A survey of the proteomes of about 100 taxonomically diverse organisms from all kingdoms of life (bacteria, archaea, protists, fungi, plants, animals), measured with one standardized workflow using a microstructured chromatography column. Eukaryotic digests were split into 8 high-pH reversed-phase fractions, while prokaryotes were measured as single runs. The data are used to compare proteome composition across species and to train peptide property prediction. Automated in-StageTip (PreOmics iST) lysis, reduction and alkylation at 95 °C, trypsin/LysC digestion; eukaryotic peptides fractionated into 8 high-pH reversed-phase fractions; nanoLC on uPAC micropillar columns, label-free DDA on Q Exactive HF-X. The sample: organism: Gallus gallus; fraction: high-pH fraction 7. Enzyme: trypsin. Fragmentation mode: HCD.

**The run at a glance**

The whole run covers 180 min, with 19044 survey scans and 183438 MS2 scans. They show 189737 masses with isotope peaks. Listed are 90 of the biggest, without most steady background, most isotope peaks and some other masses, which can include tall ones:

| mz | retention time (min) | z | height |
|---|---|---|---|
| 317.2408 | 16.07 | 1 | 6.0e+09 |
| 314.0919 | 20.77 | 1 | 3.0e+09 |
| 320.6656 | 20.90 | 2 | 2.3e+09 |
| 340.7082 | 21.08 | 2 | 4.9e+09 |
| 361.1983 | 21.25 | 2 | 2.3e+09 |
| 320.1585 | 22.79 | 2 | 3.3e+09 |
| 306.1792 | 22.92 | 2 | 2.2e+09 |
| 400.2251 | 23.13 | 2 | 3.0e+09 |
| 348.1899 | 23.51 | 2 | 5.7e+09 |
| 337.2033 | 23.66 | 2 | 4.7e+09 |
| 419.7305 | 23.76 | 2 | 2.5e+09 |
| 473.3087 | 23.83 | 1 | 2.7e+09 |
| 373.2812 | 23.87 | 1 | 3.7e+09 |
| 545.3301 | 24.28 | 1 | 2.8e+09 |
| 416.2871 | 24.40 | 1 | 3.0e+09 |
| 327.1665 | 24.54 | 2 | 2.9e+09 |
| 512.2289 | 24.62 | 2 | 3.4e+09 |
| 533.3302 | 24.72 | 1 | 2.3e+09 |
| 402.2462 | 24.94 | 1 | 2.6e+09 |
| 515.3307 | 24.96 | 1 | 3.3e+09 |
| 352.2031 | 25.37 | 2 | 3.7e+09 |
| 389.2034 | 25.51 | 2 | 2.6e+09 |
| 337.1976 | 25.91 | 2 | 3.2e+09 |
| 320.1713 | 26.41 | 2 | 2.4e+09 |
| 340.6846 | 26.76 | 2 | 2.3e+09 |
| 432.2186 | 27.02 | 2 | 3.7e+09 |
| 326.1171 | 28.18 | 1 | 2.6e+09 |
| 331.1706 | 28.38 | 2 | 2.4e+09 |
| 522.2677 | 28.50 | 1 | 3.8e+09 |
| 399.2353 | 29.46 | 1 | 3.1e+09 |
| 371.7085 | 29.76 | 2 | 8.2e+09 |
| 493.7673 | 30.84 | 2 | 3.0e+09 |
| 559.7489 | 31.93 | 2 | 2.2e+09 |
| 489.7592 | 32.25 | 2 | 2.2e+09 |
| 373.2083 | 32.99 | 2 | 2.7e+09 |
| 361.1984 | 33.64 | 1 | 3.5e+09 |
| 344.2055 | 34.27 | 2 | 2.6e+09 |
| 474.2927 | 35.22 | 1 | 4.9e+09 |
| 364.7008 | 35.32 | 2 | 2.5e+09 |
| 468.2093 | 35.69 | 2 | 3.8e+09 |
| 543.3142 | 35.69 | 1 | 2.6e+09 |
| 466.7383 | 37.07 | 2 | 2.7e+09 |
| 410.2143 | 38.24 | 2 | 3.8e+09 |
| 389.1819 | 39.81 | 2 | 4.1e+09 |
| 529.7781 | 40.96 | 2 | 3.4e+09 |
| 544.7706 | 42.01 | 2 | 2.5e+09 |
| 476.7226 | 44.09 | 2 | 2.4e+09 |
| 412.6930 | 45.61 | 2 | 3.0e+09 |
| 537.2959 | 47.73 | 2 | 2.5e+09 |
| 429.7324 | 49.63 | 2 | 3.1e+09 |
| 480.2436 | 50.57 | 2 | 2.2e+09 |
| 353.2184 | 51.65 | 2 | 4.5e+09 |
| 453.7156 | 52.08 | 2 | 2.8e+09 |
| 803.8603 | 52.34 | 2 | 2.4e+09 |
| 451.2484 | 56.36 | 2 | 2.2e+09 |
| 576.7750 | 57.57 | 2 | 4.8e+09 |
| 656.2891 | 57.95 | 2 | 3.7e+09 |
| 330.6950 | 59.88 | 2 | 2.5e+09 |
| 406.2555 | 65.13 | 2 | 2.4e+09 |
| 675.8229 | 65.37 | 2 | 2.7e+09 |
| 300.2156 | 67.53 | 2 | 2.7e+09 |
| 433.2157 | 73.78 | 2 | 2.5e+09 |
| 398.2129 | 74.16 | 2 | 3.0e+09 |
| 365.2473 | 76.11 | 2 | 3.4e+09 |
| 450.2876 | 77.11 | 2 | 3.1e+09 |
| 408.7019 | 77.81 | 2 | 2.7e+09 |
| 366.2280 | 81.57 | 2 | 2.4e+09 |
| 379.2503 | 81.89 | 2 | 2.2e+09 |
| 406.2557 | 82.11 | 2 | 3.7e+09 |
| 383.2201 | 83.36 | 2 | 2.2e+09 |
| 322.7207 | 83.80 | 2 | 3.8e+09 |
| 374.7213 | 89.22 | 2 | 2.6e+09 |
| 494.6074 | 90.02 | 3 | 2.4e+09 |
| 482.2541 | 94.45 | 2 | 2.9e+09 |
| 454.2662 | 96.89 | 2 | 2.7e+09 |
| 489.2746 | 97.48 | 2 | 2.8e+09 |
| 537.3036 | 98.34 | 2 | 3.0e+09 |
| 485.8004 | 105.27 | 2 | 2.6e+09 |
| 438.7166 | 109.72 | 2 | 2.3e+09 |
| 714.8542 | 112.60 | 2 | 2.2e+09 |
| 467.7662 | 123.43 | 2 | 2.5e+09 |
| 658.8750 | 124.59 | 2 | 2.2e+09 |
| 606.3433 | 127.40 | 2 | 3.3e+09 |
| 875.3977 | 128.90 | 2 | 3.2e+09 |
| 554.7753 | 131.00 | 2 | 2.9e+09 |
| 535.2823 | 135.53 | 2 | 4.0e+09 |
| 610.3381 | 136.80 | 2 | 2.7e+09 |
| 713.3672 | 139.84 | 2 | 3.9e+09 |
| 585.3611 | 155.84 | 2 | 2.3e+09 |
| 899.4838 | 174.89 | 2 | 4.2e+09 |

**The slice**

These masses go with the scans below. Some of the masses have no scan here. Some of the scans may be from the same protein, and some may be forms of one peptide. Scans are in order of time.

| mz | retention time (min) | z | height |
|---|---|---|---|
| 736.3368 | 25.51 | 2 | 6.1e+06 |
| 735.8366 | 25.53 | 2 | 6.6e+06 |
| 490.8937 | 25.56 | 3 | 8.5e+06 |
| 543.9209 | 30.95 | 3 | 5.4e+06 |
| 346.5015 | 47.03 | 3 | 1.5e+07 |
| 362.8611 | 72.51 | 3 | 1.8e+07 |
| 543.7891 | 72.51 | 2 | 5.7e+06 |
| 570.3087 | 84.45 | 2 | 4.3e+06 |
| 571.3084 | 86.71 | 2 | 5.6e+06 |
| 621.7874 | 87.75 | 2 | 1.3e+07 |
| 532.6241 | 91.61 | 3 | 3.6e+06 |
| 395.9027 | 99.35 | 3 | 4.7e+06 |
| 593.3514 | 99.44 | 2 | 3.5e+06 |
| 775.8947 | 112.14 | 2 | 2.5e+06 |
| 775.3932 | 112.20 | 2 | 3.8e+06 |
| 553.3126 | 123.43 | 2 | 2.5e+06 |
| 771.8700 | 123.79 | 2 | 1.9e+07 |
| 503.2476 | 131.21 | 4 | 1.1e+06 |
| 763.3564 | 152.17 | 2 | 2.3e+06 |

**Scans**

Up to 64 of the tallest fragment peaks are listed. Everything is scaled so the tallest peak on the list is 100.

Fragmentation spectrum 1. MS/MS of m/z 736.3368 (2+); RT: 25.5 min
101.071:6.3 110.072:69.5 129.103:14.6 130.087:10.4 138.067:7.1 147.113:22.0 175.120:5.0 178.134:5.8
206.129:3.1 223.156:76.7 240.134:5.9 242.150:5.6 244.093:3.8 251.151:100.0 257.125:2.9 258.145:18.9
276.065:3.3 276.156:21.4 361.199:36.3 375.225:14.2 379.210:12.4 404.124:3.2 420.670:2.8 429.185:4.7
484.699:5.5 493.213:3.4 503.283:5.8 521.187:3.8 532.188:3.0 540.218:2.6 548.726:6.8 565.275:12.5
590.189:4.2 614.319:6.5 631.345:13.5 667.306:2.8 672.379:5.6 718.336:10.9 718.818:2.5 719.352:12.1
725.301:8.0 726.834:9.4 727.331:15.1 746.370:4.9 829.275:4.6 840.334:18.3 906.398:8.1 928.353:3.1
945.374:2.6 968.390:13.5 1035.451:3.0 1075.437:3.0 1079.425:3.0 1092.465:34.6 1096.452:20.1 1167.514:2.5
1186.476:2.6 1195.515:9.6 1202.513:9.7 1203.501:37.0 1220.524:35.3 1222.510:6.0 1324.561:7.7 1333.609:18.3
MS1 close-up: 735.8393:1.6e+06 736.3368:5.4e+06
Peptide: HLQGEC(cam)DQQVEK via the M+1 peak
Match confidence: 0.99
Protein: Conserved oligomeric Golgi complex subunit 4 (RCJMB04_1c5, Q5ZMU8)
Assignments:
ion	m/z
immonium Q	101.071
immonium H	110.072
y1-18	129.103
y1-17	130.087
y1	147.113
a2	223.156
LQ internal	242.150
DQ internal	244.093
b2	251.151
QQ internal	257.125
y2-18	258.145
C(cam)D internal	276.065
y2	276.156
b3-18	361.199
y3	375.225
b3	379.210
C(cam)DQ internal	404.124
b7^2+	420.670
b8^2+	484.699
y4	503.283
b9-17^2+	540.218
b9^2+	548.726
b5	565.275
y5-17	614.319
y5	631.345
y11^2+	667.306
b6	725.301
prec-18^2+	726.834
prec-17^2+	727.331
y6	746.370
b7	840.334
y7	906.398
b8	968.390
y8	1035.451
y9-17	1075.437
b9-17	1079.425
y9	1092.465
b9	1096.452
b10	1195.515
y10-18	1202.513
y10-17	1203.501
y10	1220.524
b11	1324.561
y11	1333.609

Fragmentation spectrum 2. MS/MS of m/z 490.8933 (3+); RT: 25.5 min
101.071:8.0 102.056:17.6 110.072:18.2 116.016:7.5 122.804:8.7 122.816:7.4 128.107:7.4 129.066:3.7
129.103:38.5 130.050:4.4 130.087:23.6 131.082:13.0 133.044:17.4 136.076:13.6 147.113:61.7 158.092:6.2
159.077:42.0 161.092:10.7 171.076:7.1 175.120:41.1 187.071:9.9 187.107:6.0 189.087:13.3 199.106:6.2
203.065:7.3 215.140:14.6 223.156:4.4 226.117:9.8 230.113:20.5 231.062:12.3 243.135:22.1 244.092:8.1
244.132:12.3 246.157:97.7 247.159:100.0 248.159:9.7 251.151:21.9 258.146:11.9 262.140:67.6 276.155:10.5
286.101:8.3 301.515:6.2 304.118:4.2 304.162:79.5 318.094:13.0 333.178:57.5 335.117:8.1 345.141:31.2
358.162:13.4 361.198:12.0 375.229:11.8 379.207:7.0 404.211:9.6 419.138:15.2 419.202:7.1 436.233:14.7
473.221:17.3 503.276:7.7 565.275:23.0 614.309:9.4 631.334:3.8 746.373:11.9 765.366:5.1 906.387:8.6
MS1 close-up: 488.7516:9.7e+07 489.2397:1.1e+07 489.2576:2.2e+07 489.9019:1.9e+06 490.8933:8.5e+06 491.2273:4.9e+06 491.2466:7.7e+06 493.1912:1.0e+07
Peptide: HLQGEC(cam)DQQVEK
Match confidence: 0.99
Protein: Conserved oligomeric Golgi complex subunit 4 (RCJMB04_1c5, Q5ZMU8)
Assignments:
ion	m/z
immonium Q	101.071
immonium E	102.056
immonium H	110.072
y1-18	129.103
y1-17	130.087
immonium C(cam)	133.044
y1	147.113
a2	223.156
b2	251.151
y2-18	258.146
y2	276.155
b3-18	361.198
y3	375.229
b3	379.207
b4-17	419.202
b4	436.233
y4	503.276
b5	565.275
y5-17	614.309
y5	631.334
y6	746.373
y7	906.387

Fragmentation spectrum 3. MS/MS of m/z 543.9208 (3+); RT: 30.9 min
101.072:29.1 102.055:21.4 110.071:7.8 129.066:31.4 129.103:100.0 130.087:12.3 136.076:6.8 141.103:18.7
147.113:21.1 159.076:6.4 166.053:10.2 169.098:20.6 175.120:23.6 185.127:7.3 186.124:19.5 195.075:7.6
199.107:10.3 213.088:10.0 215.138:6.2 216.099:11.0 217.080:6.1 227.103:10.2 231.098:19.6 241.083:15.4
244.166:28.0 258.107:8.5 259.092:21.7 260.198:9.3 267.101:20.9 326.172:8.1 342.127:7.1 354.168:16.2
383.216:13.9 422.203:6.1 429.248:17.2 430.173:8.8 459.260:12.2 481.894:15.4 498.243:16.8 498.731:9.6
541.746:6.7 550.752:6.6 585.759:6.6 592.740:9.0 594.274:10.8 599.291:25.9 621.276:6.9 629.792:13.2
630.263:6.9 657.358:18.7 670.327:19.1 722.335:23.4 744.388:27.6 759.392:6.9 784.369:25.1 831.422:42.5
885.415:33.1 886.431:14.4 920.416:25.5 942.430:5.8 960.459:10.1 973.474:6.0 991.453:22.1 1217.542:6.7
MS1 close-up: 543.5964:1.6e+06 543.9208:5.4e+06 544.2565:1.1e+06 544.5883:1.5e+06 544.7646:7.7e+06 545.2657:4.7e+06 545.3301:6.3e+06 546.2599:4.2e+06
Peptide: EEIASSQTNATDAHR
Match confidence: 0.99
Protein: ITPR interacting domain containing 2 (SSFA2, A0A8V0ZVK6)
Assignments:
ion	m/z
immonium Q	101.072
a1	102.055
immonium H	110.071
y1	175.120
a2	231.098
b2-18	241.083
b2	259.092
b3-18	354.168
y3	383.216
y4	498.243
y9-17^2+	498.731
y10-18^2+	541.746
y10^2+	550.752
y11-17^2+	585.759
y11^2+	594.274
y5	599.291
y12-17^2+	621.276
y12^2+	629.792
y6	670.327
y7	784.369
y8	885.415

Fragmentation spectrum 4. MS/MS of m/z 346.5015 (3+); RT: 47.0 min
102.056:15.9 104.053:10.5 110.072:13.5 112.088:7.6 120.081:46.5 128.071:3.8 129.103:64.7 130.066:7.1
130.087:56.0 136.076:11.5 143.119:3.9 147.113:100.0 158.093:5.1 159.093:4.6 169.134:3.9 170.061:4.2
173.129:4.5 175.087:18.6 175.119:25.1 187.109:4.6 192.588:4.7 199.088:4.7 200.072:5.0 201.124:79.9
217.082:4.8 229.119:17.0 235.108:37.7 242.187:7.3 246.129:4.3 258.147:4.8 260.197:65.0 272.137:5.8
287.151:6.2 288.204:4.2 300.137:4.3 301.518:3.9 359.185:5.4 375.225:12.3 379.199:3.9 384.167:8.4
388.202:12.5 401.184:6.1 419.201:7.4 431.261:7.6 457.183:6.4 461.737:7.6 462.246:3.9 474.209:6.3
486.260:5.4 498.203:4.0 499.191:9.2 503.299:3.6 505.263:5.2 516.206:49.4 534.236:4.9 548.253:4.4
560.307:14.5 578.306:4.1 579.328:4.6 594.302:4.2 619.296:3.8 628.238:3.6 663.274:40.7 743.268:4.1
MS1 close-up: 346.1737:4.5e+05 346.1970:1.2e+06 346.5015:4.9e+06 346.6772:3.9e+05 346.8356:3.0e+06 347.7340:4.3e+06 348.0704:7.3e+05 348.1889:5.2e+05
Peptide: DFRDEDIK
Match confidence: 0.99
Protein: Conserved oligomeric Golgi complex subunit 4 (RCJMB04_1c5, Q5ZMU8)
Assignments:
ion	m/z
immonium E	102.056
immonium R-17	112.088
immonium F	120.081
y1-18	129.103
y1-17	130.087
y1	147.113
DI-28 internal	201.124
DI internal	229.119
a2	235.108
y2-18	242.187
y2	260.197
RD internal	272.137
y3	375.225
y6-18^2+	379.199
y6^2+	388.202
b3	419.201
y7^2+	461.737
y4-18	486.260
RDED internal	516.206
b4	534.236
y5	619.296
b5	663.274

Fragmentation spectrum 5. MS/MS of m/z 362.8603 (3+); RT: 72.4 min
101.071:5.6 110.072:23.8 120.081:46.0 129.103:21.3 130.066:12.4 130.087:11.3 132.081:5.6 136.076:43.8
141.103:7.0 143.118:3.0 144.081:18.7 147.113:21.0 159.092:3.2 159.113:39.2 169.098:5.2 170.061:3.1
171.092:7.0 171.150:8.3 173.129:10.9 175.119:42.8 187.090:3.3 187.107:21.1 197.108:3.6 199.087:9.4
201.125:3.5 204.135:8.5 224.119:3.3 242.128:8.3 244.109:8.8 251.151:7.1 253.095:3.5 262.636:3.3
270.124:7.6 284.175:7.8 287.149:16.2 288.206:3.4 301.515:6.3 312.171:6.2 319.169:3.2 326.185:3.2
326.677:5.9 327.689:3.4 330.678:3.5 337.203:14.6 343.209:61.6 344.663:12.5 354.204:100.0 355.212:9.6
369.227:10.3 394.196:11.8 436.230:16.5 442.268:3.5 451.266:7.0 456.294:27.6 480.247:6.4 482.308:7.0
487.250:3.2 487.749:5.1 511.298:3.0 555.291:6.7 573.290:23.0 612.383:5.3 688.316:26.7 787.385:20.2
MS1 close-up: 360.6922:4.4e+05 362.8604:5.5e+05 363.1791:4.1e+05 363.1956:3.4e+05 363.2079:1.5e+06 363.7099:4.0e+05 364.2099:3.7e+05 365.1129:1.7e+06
Peptide: LSVVDHFNR
Match confidence: 0.99
Protein: 26S proteasome non-ATPase regulatory subunit 7 (PSMD7, P51665, Homo sapiens) (or a close relative)
Assignments:
ion	m/z
immonium H	110.072
immonium F	120.081
a2	173.129
y1	175.119
b2	201.125
y4^2+	287.149
y5^2+	344.663
y6^2+	394.196
y3	436.230
y8^2+	487.250
y4	573.290
y5	688.316
y6	787.385

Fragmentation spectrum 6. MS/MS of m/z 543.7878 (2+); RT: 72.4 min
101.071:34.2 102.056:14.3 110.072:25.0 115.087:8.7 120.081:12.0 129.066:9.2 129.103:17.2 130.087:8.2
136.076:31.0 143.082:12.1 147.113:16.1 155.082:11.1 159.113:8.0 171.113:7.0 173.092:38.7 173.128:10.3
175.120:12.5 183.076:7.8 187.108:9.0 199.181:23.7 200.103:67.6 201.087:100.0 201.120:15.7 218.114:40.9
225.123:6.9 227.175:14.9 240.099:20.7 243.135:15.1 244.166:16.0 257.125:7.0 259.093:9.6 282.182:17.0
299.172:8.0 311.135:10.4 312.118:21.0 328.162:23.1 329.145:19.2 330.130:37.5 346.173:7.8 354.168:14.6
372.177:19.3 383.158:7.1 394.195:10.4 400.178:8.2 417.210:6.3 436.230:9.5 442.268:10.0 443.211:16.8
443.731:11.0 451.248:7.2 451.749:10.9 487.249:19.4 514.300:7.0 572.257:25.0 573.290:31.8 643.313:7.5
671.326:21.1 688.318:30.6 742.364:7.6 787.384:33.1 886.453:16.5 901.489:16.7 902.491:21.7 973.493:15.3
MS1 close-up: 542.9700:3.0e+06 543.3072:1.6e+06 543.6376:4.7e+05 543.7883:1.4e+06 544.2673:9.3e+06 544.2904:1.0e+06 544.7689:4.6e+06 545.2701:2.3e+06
Same neutral mass as scan 5, at another charge and at about the same time. Shared peaks include scan 5's b2, y1, y3, y4, y5, y6, y6^2+ and y8^2+.
Peptide: LSVVDHFNR
Match confidence: 0.99
Protein: 26S proteasome non-ATPase regulatory subunit 7 (PSMD7, P51665, Homo sapiens) (or a close relative)
Assignments:
ion	m/z
immonium H	110.072
immonium F	120.081
a2	173.128
y1	175.120
b2	201.120
b3-18	282.182
y6^2+	394.195
y3	436.230
y7^2+	443.731
y8^2+	487.249
y4	573.290
y5	688.318
y6	787.384
y7	886.453
y8	973.493

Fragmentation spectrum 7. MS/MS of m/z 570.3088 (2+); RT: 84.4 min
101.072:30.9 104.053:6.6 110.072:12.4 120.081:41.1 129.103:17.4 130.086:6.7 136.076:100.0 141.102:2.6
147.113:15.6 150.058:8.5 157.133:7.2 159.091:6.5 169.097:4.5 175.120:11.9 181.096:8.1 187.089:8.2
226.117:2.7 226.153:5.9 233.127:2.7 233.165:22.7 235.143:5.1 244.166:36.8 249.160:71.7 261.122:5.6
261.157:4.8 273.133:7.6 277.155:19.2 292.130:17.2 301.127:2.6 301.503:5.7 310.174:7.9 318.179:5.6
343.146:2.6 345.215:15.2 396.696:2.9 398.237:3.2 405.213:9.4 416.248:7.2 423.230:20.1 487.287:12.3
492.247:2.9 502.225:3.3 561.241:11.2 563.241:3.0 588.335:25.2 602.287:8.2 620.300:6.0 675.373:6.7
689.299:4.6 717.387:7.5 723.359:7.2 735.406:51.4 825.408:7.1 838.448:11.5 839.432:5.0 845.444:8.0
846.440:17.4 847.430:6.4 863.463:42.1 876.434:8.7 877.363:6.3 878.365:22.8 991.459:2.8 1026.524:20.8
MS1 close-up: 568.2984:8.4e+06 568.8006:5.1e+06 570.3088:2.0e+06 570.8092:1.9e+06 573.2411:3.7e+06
Peptide: IYQFTAATPK
Match confidence: 0.99
Protein: Src kinase-associated phosphoprotein 2 (SKAP2, A0A8V0XDG9)
Assignments:
ion	m/z
immonium Q	101.072
immonium F	120.081
y1-18	129.103
y1-17	130.086
immonium Y	136.076
y1	147.113
y2-18	226.153
y5-18^2+	235.143
y2	244.166
a2	249.160
b2	277.155
YQ internal	292.130
y3	345.215
y4-18	398.237
b3	405.213
y4	416.248
y8-18^2+	423.230
y5	487.287
y6	588.335
y7-18	717.387
y7	735.406
y8-18	845.444
y8-17	846.440
y8	863.463
y9	1026.524

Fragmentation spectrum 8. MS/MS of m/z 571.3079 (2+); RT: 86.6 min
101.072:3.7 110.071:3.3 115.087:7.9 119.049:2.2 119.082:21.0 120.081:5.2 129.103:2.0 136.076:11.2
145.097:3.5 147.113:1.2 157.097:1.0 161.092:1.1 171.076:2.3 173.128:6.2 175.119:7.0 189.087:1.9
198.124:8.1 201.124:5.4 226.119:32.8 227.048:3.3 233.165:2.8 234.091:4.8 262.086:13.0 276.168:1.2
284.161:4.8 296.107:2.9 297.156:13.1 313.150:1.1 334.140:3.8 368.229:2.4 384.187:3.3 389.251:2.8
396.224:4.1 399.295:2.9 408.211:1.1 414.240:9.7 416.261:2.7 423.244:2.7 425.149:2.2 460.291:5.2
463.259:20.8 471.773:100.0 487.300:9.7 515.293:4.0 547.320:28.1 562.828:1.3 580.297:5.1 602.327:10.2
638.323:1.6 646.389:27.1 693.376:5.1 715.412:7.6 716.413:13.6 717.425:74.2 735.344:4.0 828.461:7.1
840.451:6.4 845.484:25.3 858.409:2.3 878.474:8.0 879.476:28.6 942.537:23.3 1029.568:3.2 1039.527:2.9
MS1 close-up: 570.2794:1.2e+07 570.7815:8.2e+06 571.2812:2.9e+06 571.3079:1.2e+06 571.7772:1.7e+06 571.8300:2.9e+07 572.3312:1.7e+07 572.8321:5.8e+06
Peptide: STLFIATSSSK
Match confidence: 0.90
Protein: ITPR interacting domain containing 2 (SSFA2, A0A8V0ZVK6)
Assignments:
ion	m/z
immonium F	120.081
y1-18	129.103
y1	147.113
a2	161.092
b2-18	171.076
b2	189.087
b3-18	284.161
y4	408.211
y6	580.297
y7	693.376
y8	840.451
Looks chimeric with: LSPQAVSAITR (2+), giving y1 175.119, b2 201.124, y2 276.168, y3 389.251, y4 460.291, y5 547.320, y6 646.389, y7 717.425, y8 845.484, y9 942.537, y10 1029.568

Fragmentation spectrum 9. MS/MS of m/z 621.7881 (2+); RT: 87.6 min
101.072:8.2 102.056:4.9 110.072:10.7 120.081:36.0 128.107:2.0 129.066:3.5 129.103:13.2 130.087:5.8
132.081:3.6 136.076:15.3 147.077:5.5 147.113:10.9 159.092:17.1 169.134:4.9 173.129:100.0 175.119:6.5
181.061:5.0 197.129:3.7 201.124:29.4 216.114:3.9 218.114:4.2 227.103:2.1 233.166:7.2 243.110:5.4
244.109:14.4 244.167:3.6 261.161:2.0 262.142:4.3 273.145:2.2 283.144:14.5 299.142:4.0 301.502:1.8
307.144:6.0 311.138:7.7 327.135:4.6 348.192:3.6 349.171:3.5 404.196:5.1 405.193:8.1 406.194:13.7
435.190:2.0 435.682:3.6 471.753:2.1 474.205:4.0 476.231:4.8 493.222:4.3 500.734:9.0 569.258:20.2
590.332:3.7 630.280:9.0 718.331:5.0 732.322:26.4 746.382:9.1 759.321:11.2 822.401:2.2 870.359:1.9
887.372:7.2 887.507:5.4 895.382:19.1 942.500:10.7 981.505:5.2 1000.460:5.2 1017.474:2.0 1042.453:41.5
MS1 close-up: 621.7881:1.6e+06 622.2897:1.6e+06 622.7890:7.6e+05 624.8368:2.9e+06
Peptide: TVFYYYGSDK
Match confidence: 0.99
Protein: Src kinase-associated phosphoprotein 2 (SKAP2, A0A8V0XDG9)
Assignments:
ion	m/z
immonium F	120.081
y1-18	129.103
y1-17	130.087
immonium Y	136.076
y1	147.113
a2	173.129
b2	201.124
y2	262.142
FY-28 internal	283.144
YY-28 internal	299.142
FY internal	311.138
YY internal	327.135
b3	348.192
y3	349.171
y4	406.194
FYY internal	474.205
y5	569.258
y6	732.322
y7	895.382
y8	1042.453

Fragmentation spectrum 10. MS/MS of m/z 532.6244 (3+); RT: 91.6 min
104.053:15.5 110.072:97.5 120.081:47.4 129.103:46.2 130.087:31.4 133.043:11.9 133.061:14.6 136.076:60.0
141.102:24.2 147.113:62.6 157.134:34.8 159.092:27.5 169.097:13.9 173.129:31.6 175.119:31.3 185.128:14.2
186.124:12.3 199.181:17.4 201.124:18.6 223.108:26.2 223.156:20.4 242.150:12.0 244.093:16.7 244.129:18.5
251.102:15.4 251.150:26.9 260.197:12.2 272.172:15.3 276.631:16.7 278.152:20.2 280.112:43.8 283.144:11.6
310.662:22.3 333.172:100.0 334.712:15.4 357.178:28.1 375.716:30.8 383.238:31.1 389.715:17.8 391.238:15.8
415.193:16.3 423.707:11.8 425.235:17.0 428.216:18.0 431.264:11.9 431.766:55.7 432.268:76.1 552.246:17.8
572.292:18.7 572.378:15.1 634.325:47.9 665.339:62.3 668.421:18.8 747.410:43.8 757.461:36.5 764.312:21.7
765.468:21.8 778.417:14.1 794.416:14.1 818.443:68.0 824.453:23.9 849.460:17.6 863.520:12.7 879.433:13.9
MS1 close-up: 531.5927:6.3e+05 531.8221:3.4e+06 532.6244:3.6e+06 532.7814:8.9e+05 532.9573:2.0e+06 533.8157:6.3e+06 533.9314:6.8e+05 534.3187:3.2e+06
Peptide: LHK(cam)NDIAINELMK
Match confidence: 0.70
Protein: 26S proteasome non-ATPase regulatory subunit 7 (PSMD7, P51665, Homo sapiens), if the peptide is right
Assignments:
ion	m/z
immonium M	104.053
immonium H	110.072
y1-18	129.103
y1-17	130.087
y1	147.113
a2	223.156
b2	251.150
y2	278.152
b5^2+	333.172
INE internal	357.178
b6^2+	389.715
y3	391.238
K(cam)ND internal	415.193
b7^2+	425.235
AINE internal	428.216
y10-17^2+	572.292
y5	634.325
b5	665.339
y6	747.410
b6	778.417
y7	818.443
b7	849.460

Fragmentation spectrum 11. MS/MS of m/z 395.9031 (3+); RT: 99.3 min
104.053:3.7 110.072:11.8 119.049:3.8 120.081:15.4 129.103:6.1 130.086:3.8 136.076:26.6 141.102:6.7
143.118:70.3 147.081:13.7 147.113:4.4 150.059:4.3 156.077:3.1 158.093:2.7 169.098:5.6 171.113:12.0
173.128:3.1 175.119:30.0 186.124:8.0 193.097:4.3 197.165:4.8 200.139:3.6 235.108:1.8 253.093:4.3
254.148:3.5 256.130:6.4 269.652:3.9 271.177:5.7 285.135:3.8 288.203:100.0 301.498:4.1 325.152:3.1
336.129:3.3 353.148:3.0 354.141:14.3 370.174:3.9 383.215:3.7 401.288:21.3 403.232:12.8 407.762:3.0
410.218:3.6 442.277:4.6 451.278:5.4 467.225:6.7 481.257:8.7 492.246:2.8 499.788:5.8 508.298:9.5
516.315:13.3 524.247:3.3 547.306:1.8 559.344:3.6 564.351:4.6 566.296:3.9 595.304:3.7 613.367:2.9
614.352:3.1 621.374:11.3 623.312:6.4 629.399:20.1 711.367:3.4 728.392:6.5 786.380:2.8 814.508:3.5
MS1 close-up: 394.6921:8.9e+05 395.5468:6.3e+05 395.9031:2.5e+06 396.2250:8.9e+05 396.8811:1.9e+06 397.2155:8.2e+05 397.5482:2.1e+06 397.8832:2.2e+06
Peptide: GLNSK(cam)LLDIR
Match confidence: 0.90
Protein: 26S proteasome non-ATPase regulatory subunit 7 (PSMD7, P51665, Homo sapiens)
Assignments:
ion	m/z
a2	143.118
y1-17	158.093
b2	171.113
y1	175.119
y2-17	271.177
y2	288.203
y3	403.232
y6^2+	407.762
y7^2+	451.278
y8-17^2+	499.788
y8^2+	508.298
y4	516.315
y5	629.399
y6	814.508

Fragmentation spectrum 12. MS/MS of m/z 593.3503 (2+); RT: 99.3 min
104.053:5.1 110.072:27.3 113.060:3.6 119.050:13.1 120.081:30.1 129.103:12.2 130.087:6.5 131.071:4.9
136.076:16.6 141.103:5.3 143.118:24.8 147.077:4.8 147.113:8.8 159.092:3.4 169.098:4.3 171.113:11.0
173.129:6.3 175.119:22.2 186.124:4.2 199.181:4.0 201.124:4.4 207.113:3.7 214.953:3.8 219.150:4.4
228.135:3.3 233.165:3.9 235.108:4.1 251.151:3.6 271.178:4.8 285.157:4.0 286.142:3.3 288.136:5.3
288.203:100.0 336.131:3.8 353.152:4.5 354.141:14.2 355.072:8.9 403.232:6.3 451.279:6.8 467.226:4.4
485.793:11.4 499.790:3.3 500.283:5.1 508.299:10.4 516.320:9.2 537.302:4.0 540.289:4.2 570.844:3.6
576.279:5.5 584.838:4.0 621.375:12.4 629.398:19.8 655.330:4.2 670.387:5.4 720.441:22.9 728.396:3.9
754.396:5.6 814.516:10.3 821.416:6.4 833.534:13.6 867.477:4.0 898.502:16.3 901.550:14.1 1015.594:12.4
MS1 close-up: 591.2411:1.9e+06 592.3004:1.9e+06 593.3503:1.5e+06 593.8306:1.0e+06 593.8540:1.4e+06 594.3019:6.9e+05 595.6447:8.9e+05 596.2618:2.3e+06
The same neutral mass as scan 11, in a different charge state and at about the same time. Recurring here: scan 11's y1, y2, y3, y4, y5, y6, y7^2+ and y8^2+.
Peptide: GLNSK(cam)LLDIR
Match confidence: 0.75
Protein: 26S proteasome non-ATPase regulatory subunit 7 (PSMD7, P51665, Homo sapiens), if the peptide is right
Assignments:
ion	m/z
a2	143.118
b2	171.113
y1	175.119
LN internal	228.135
y2-17	271.178
b3	285.157
y2	288.203
y3	403.232
y7^2+	451.279
y8-17^2+	499.790
LNSK(cam) internal	500.283
y8^2+	508.299
y4	516.320
prec-17^2+	584.838
y5	629.398
b6	670.387
y6	814.516
b8	898.502
y7	901.550
y8	1015.594

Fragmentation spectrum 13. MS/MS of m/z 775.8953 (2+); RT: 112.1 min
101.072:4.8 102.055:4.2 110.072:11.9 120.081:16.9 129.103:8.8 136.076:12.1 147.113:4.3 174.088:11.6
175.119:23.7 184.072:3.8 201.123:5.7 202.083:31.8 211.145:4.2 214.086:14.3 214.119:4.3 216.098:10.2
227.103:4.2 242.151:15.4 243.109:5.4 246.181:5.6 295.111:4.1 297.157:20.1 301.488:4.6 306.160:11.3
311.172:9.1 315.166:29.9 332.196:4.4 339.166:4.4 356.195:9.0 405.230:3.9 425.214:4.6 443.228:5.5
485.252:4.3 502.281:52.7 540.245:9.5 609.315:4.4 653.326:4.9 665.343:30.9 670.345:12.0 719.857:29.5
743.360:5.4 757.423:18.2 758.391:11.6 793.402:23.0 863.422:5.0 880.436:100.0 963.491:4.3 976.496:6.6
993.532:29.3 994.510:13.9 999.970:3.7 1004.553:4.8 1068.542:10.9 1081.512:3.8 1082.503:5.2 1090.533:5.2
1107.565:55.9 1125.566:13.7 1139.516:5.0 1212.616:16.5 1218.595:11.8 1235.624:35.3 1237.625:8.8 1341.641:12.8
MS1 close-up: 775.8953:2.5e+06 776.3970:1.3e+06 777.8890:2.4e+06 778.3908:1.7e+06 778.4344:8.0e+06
Peptide: NSLQNLSQYPVMR via the M+1 peak
Match confidence: 0.99
Protein: ITPR interacting domain containing 2 (SSFA2, A0A8V0ZVK6)
Assignments:
ion	m/z
immonium Q	101.072
immonium Y	136.076
a2	174.088
y1	175.119
b2-18	184.072
SL internal	201.123
b2	202.083
SQ internal	216.098
LQ internal	242.151
QN internal	243.109
b3-18	297.157
y2	306.160
b3	315.166
LQN internal	356.195
y3	405.230
b4-18	425.214
b4	443.228
y4-17	485.252
y4	502.281
b5-17	540.245
y10-18^2+	609.315
b6-17	653.326
y5	665.343
b6	670.345
y6	793.402
y7	880.436
y8-17	976.496
y8	993.532
y9-17	1090.533
y9	1107.565
y10-17	1218.595
y10	1235.624

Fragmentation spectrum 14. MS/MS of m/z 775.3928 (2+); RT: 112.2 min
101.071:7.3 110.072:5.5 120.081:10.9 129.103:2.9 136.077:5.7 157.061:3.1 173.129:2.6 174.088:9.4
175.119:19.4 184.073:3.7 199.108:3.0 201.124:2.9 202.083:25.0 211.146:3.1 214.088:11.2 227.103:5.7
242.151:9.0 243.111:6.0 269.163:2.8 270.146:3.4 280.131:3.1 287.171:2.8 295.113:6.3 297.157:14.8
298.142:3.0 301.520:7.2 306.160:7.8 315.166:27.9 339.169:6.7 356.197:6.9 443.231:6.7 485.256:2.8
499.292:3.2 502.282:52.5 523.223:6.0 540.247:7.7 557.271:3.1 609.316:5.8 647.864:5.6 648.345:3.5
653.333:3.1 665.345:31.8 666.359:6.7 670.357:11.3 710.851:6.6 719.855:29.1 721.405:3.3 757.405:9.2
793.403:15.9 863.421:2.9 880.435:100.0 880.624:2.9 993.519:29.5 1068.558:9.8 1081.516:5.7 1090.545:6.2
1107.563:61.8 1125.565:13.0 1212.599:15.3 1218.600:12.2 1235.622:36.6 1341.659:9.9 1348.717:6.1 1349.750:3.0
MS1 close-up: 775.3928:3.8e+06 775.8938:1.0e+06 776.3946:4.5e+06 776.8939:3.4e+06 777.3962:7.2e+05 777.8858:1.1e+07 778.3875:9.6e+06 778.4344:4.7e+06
Peptide: NSLQNLSQYPVMR
Match confidence: 0.99
Protein: ITPR interacting domain containing 2 (SSFA2, A0A8V0ZVK6)
Assignments:
ion	m/z
immonium Q	101.071
immonium Y	136.077
SL-28 internal	173.129
a2	174.088
y1	175.119
b2-18	184.073
SL internal	201.124
b2	202.083
LQ internal	242.151
QN internal	243.111
a3	287.171
b3-18	297.157
b3-17	298.142
y2	306.160
b3	315.166
y4-17	485.256
y4	502.282
b5-17	540.247
b5	557.271
y5	665.345
b6	670.357
y6	793.403
y7	880.435
y8	993.519
y9-17	1090.545
y9	1107.563
y10-17	1218.600
y10	1235.622
y11	1348.717

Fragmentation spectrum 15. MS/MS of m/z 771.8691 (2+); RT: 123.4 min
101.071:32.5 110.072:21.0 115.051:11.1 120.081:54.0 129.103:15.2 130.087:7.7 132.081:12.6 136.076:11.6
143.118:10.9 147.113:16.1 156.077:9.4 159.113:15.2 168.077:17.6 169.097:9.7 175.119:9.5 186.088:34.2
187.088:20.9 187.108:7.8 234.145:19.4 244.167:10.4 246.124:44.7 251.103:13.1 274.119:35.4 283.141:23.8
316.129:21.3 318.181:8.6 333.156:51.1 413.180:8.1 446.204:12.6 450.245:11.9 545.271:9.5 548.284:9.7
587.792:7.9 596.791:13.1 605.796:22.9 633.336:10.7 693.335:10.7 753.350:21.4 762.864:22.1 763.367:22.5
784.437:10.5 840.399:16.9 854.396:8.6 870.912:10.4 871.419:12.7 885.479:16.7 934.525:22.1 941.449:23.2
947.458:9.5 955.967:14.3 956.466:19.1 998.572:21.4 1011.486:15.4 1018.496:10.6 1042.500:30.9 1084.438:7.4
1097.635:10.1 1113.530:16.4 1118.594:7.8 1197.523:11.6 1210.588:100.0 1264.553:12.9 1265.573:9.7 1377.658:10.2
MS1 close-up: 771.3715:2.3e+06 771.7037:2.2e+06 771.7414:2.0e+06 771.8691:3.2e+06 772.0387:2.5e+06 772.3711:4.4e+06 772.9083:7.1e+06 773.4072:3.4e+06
Peptide: QGFPATTFQDFQR
Match confidence: 0.99
Protein: Conserved oligomeric Golgi complex subunit 4 (RCJMB04_1c5, Q5ZMU8)
Assignments:
ion	m/z
a1	101.071
immonium F	120.081
b2-18	168.077
PA internal	169.097
y1	175.119
b2	186.088
b3-17	316.129
b3	333.156
b4-17	413.180
y3	450.245
y10-18^2+	596.791
y10^2+	605.796
y5	693.335
prec-18^2+	762.864
prec-18^2+ 13C	763.367
y6	840.399
y7	941.449
y8	1042.500
y9	1113.530
y10	1210.588

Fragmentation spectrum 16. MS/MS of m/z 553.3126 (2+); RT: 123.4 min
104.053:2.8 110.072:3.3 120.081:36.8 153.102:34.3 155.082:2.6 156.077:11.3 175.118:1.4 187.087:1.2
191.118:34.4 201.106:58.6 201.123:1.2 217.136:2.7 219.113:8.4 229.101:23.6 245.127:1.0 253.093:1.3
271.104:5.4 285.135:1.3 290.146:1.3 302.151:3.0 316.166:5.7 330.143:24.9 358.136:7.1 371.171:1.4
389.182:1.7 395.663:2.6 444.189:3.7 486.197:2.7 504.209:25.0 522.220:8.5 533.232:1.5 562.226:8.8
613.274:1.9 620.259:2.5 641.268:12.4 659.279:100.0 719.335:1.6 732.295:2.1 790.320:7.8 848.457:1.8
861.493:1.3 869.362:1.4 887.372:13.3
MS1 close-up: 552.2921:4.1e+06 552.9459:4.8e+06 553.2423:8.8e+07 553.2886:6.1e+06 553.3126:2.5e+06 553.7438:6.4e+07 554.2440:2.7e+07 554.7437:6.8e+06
Peptide: unidentified

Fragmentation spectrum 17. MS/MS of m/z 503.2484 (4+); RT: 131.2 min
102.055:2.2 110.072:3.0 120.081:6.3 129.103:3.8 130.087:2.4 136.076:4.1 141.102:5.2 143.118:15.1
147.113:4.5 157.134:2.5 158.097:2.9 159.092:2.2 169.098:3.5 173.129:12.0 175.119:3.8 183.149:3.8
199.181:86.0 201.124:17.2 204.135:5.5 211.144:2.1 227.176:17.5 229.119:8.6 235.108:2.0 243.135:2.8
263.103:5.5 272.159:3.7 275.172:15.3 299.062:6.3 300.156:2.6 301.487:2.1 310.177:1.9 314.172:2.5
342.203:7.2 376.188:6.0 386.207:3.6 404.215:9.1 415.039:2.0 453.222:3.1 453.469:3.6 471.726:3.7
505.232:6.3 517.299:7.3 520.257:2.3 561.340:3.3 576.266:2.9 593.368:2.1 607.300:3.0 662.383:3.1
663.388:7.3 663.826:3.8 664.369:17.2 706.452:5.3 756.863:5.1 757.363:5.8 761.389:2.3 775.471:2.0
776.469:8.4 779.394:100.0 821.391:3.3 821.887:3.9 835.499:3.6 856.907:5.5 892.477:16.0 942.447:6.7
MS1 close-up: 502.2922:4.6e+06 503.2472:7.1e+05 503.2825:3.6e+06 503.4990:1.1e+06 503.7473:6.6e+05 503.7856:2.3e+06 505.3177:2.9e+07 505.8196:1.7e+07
Peptide: SLPAEWLDRPLC(cam)EHMR
Match confidence: 0.85
Protein: ITPR interacting domain containing 2 (SSFA2, A0A8V0ZVK6)
Assignments:
ion	m/z
immonium E	102.055
immonium H	110.072
immonium W	159.092
a2	173.129
y1	175.119
b2	201.124
y14^4+	453.222
y14^4+ 13C	453.469
y7^2+	471.726
y10^2+	663.826
y11^2+	756.863
y11^2+ 13C	757.363
y12^2+	821.391
y12^2+ 13C	821.887
y13^2+	856.907
y7	942.447

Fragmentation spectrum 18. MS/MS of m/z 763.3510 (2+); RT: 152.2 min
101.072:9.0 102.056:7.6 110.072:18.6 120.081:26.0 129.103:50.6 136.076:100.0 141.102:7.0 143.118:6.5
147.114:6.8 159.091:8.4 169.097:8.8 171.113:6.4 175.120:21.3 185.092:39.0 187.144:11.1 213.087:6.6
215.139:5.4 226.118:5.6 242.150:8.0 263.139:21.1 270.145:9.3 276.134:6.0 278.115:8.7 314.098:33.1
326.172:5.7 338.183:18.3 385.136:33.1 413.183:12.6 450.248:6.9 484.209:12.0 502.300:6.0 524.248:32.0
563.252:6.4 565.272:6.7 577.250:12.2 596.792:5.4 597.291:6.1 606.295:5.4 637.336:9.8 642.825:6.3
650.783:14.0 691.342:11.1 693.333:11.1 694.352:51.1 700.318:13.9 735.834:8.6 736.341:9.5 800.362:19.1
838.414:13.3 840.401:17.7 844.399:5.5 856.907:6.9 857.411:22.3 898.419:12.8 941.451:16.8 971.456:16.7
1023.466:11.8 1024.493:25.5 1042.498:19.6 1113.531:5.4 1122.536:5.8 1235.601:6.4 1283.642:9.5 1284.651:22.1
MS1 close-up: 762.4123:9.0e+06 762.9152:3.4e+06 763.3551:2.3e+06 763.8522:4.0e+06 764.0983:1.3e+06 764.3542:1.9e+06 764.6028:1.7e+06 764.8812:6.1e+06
Compared with scan 15, this peptide measures about 17.04 Da lighter. The peaks in common include scan 15's y1, y3, y5, y6, y7, y8 and y9.
Peptide: (pyro)-QGFPATTFQDFQR
Match confidence: 0.90
Protein: Conserved oligomeric Golgi complex subunit 4 (RCJMB04_1c5, Q5ZMU8)
Assignments:
ion	m/z
immonium Q	101.072
immonium F	120.081
y1	175.120
b4	413.183
y3	450.248
y4	565.272
y10-18^2+	596.792
y10-18^2+ 13C	597.291
y5	693.333
y6	840.401
y7	941.451
y8-18	1024.493
y8	1042.498
y9	1113.531

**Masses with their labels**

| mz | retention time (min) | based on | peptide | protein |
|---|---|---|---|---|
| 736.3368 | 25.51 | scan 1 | HLQGEC(cam)DQQVEK via the M+1 peak | Conserved oligomeric Golgi complex subunit 4 (Q5ZMU8) |
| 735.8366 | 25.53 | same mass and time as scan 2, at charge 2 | HLQGEC(cam)DQQVEK | Conserved oligomeric Golgi complex subunit 4 (Q5ZMU8) |
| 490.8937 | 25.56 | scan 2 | HLQGEC(cam)DQQVEK | Conserved oligomeric Golgi complex subunit 4 (Q5ZMU8) |
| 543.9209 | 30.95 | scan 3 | EEIASSQTNATDAHR | SSFA2 |
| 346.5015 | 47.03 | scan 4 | DFRDEDIK | Conserved oligomeric Golgi complex subunit 4 (Q5ZMU8) |
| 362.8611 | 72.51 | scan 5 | LSVVDHFNR | PSMD7 (or a close relative) |
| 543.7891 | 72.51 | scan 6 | LSVVDHFNR | PSMD7 (or a close relative) |
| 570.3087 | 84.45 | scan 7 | IYQFTAATPK | SKAP2 |
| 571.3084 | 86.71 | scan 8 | STLFIATSSSK | SSFA2 |
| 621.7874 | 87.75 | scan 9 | TVFYYYGSDK | SKAP2 |
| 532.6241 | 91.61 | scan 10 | LHK(cam)NDIAINELMK (uncertain) | PSMD7, if the peptide is right |
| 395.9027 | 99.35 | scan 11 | GLNSK(cam)LLDIR | PSMD7 |
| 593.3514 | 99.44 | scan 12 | GLNSK(cam)LLDIR (uncertain) | PSMD7, if the peptide is right |
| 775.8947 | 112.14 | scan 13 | NSLQNLSQYPVMR via the M+1 peak | SSFA2 |
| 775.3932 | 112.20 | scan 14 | NSLQNLSQYPVMR | SSFA2 |
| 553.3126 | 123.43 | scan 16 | unassigned | - |
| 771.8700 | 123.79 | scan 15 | QGFPATTFQDFQR | Conserved oligomeric Golgi complex subunit 4 (Q5ZMU8) |
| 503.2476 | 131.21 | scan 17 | SLPAEWLDRPLC(cam)EHMR | SSFA2 |
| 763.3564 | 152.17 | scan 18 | (pyro)-QGFPATTFQDFQR | Conserved oligomeric Golgi complex subunit 4 (Q5ZMU8) |

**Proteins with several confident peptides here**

- Scans 1, 2, 4, 15 and 18: 3 peptides of Conserved oligomeric Golgi complex subunit 4 (RCJMB04_1c5, Q5ZMU8). These scans cover residues 291-302, 485-497 and 760-767 of its 771 residues.
- Scans 3, 8, 13, 14 and 17: 4 peptides of ITPR interacting domain containing 2 (SSFA2, A0A8V0ZVK6). These scans cover residues 369-383, 820-830, 870-885 and 944-956 of its 1266 residues.
- Scans 5, 6 and 11: 2 peptides of 26S proteasome non-ATPase regulatory subunit 7 (PSMD7, P51665, Homo sapiens). These scans cover residues 17-25 and 200-209 of its 324 residues. 1 of the peptides could also come from a close relative. Scans 10 and 12 may belong here too.
- Scans 7 and 9: 2 peptides of Src kinase-associated phosphoprotein 2 (SKAP2, A0A8V0XDG9). These scans cover residues 139-148 and 188-197 of its 410 residues.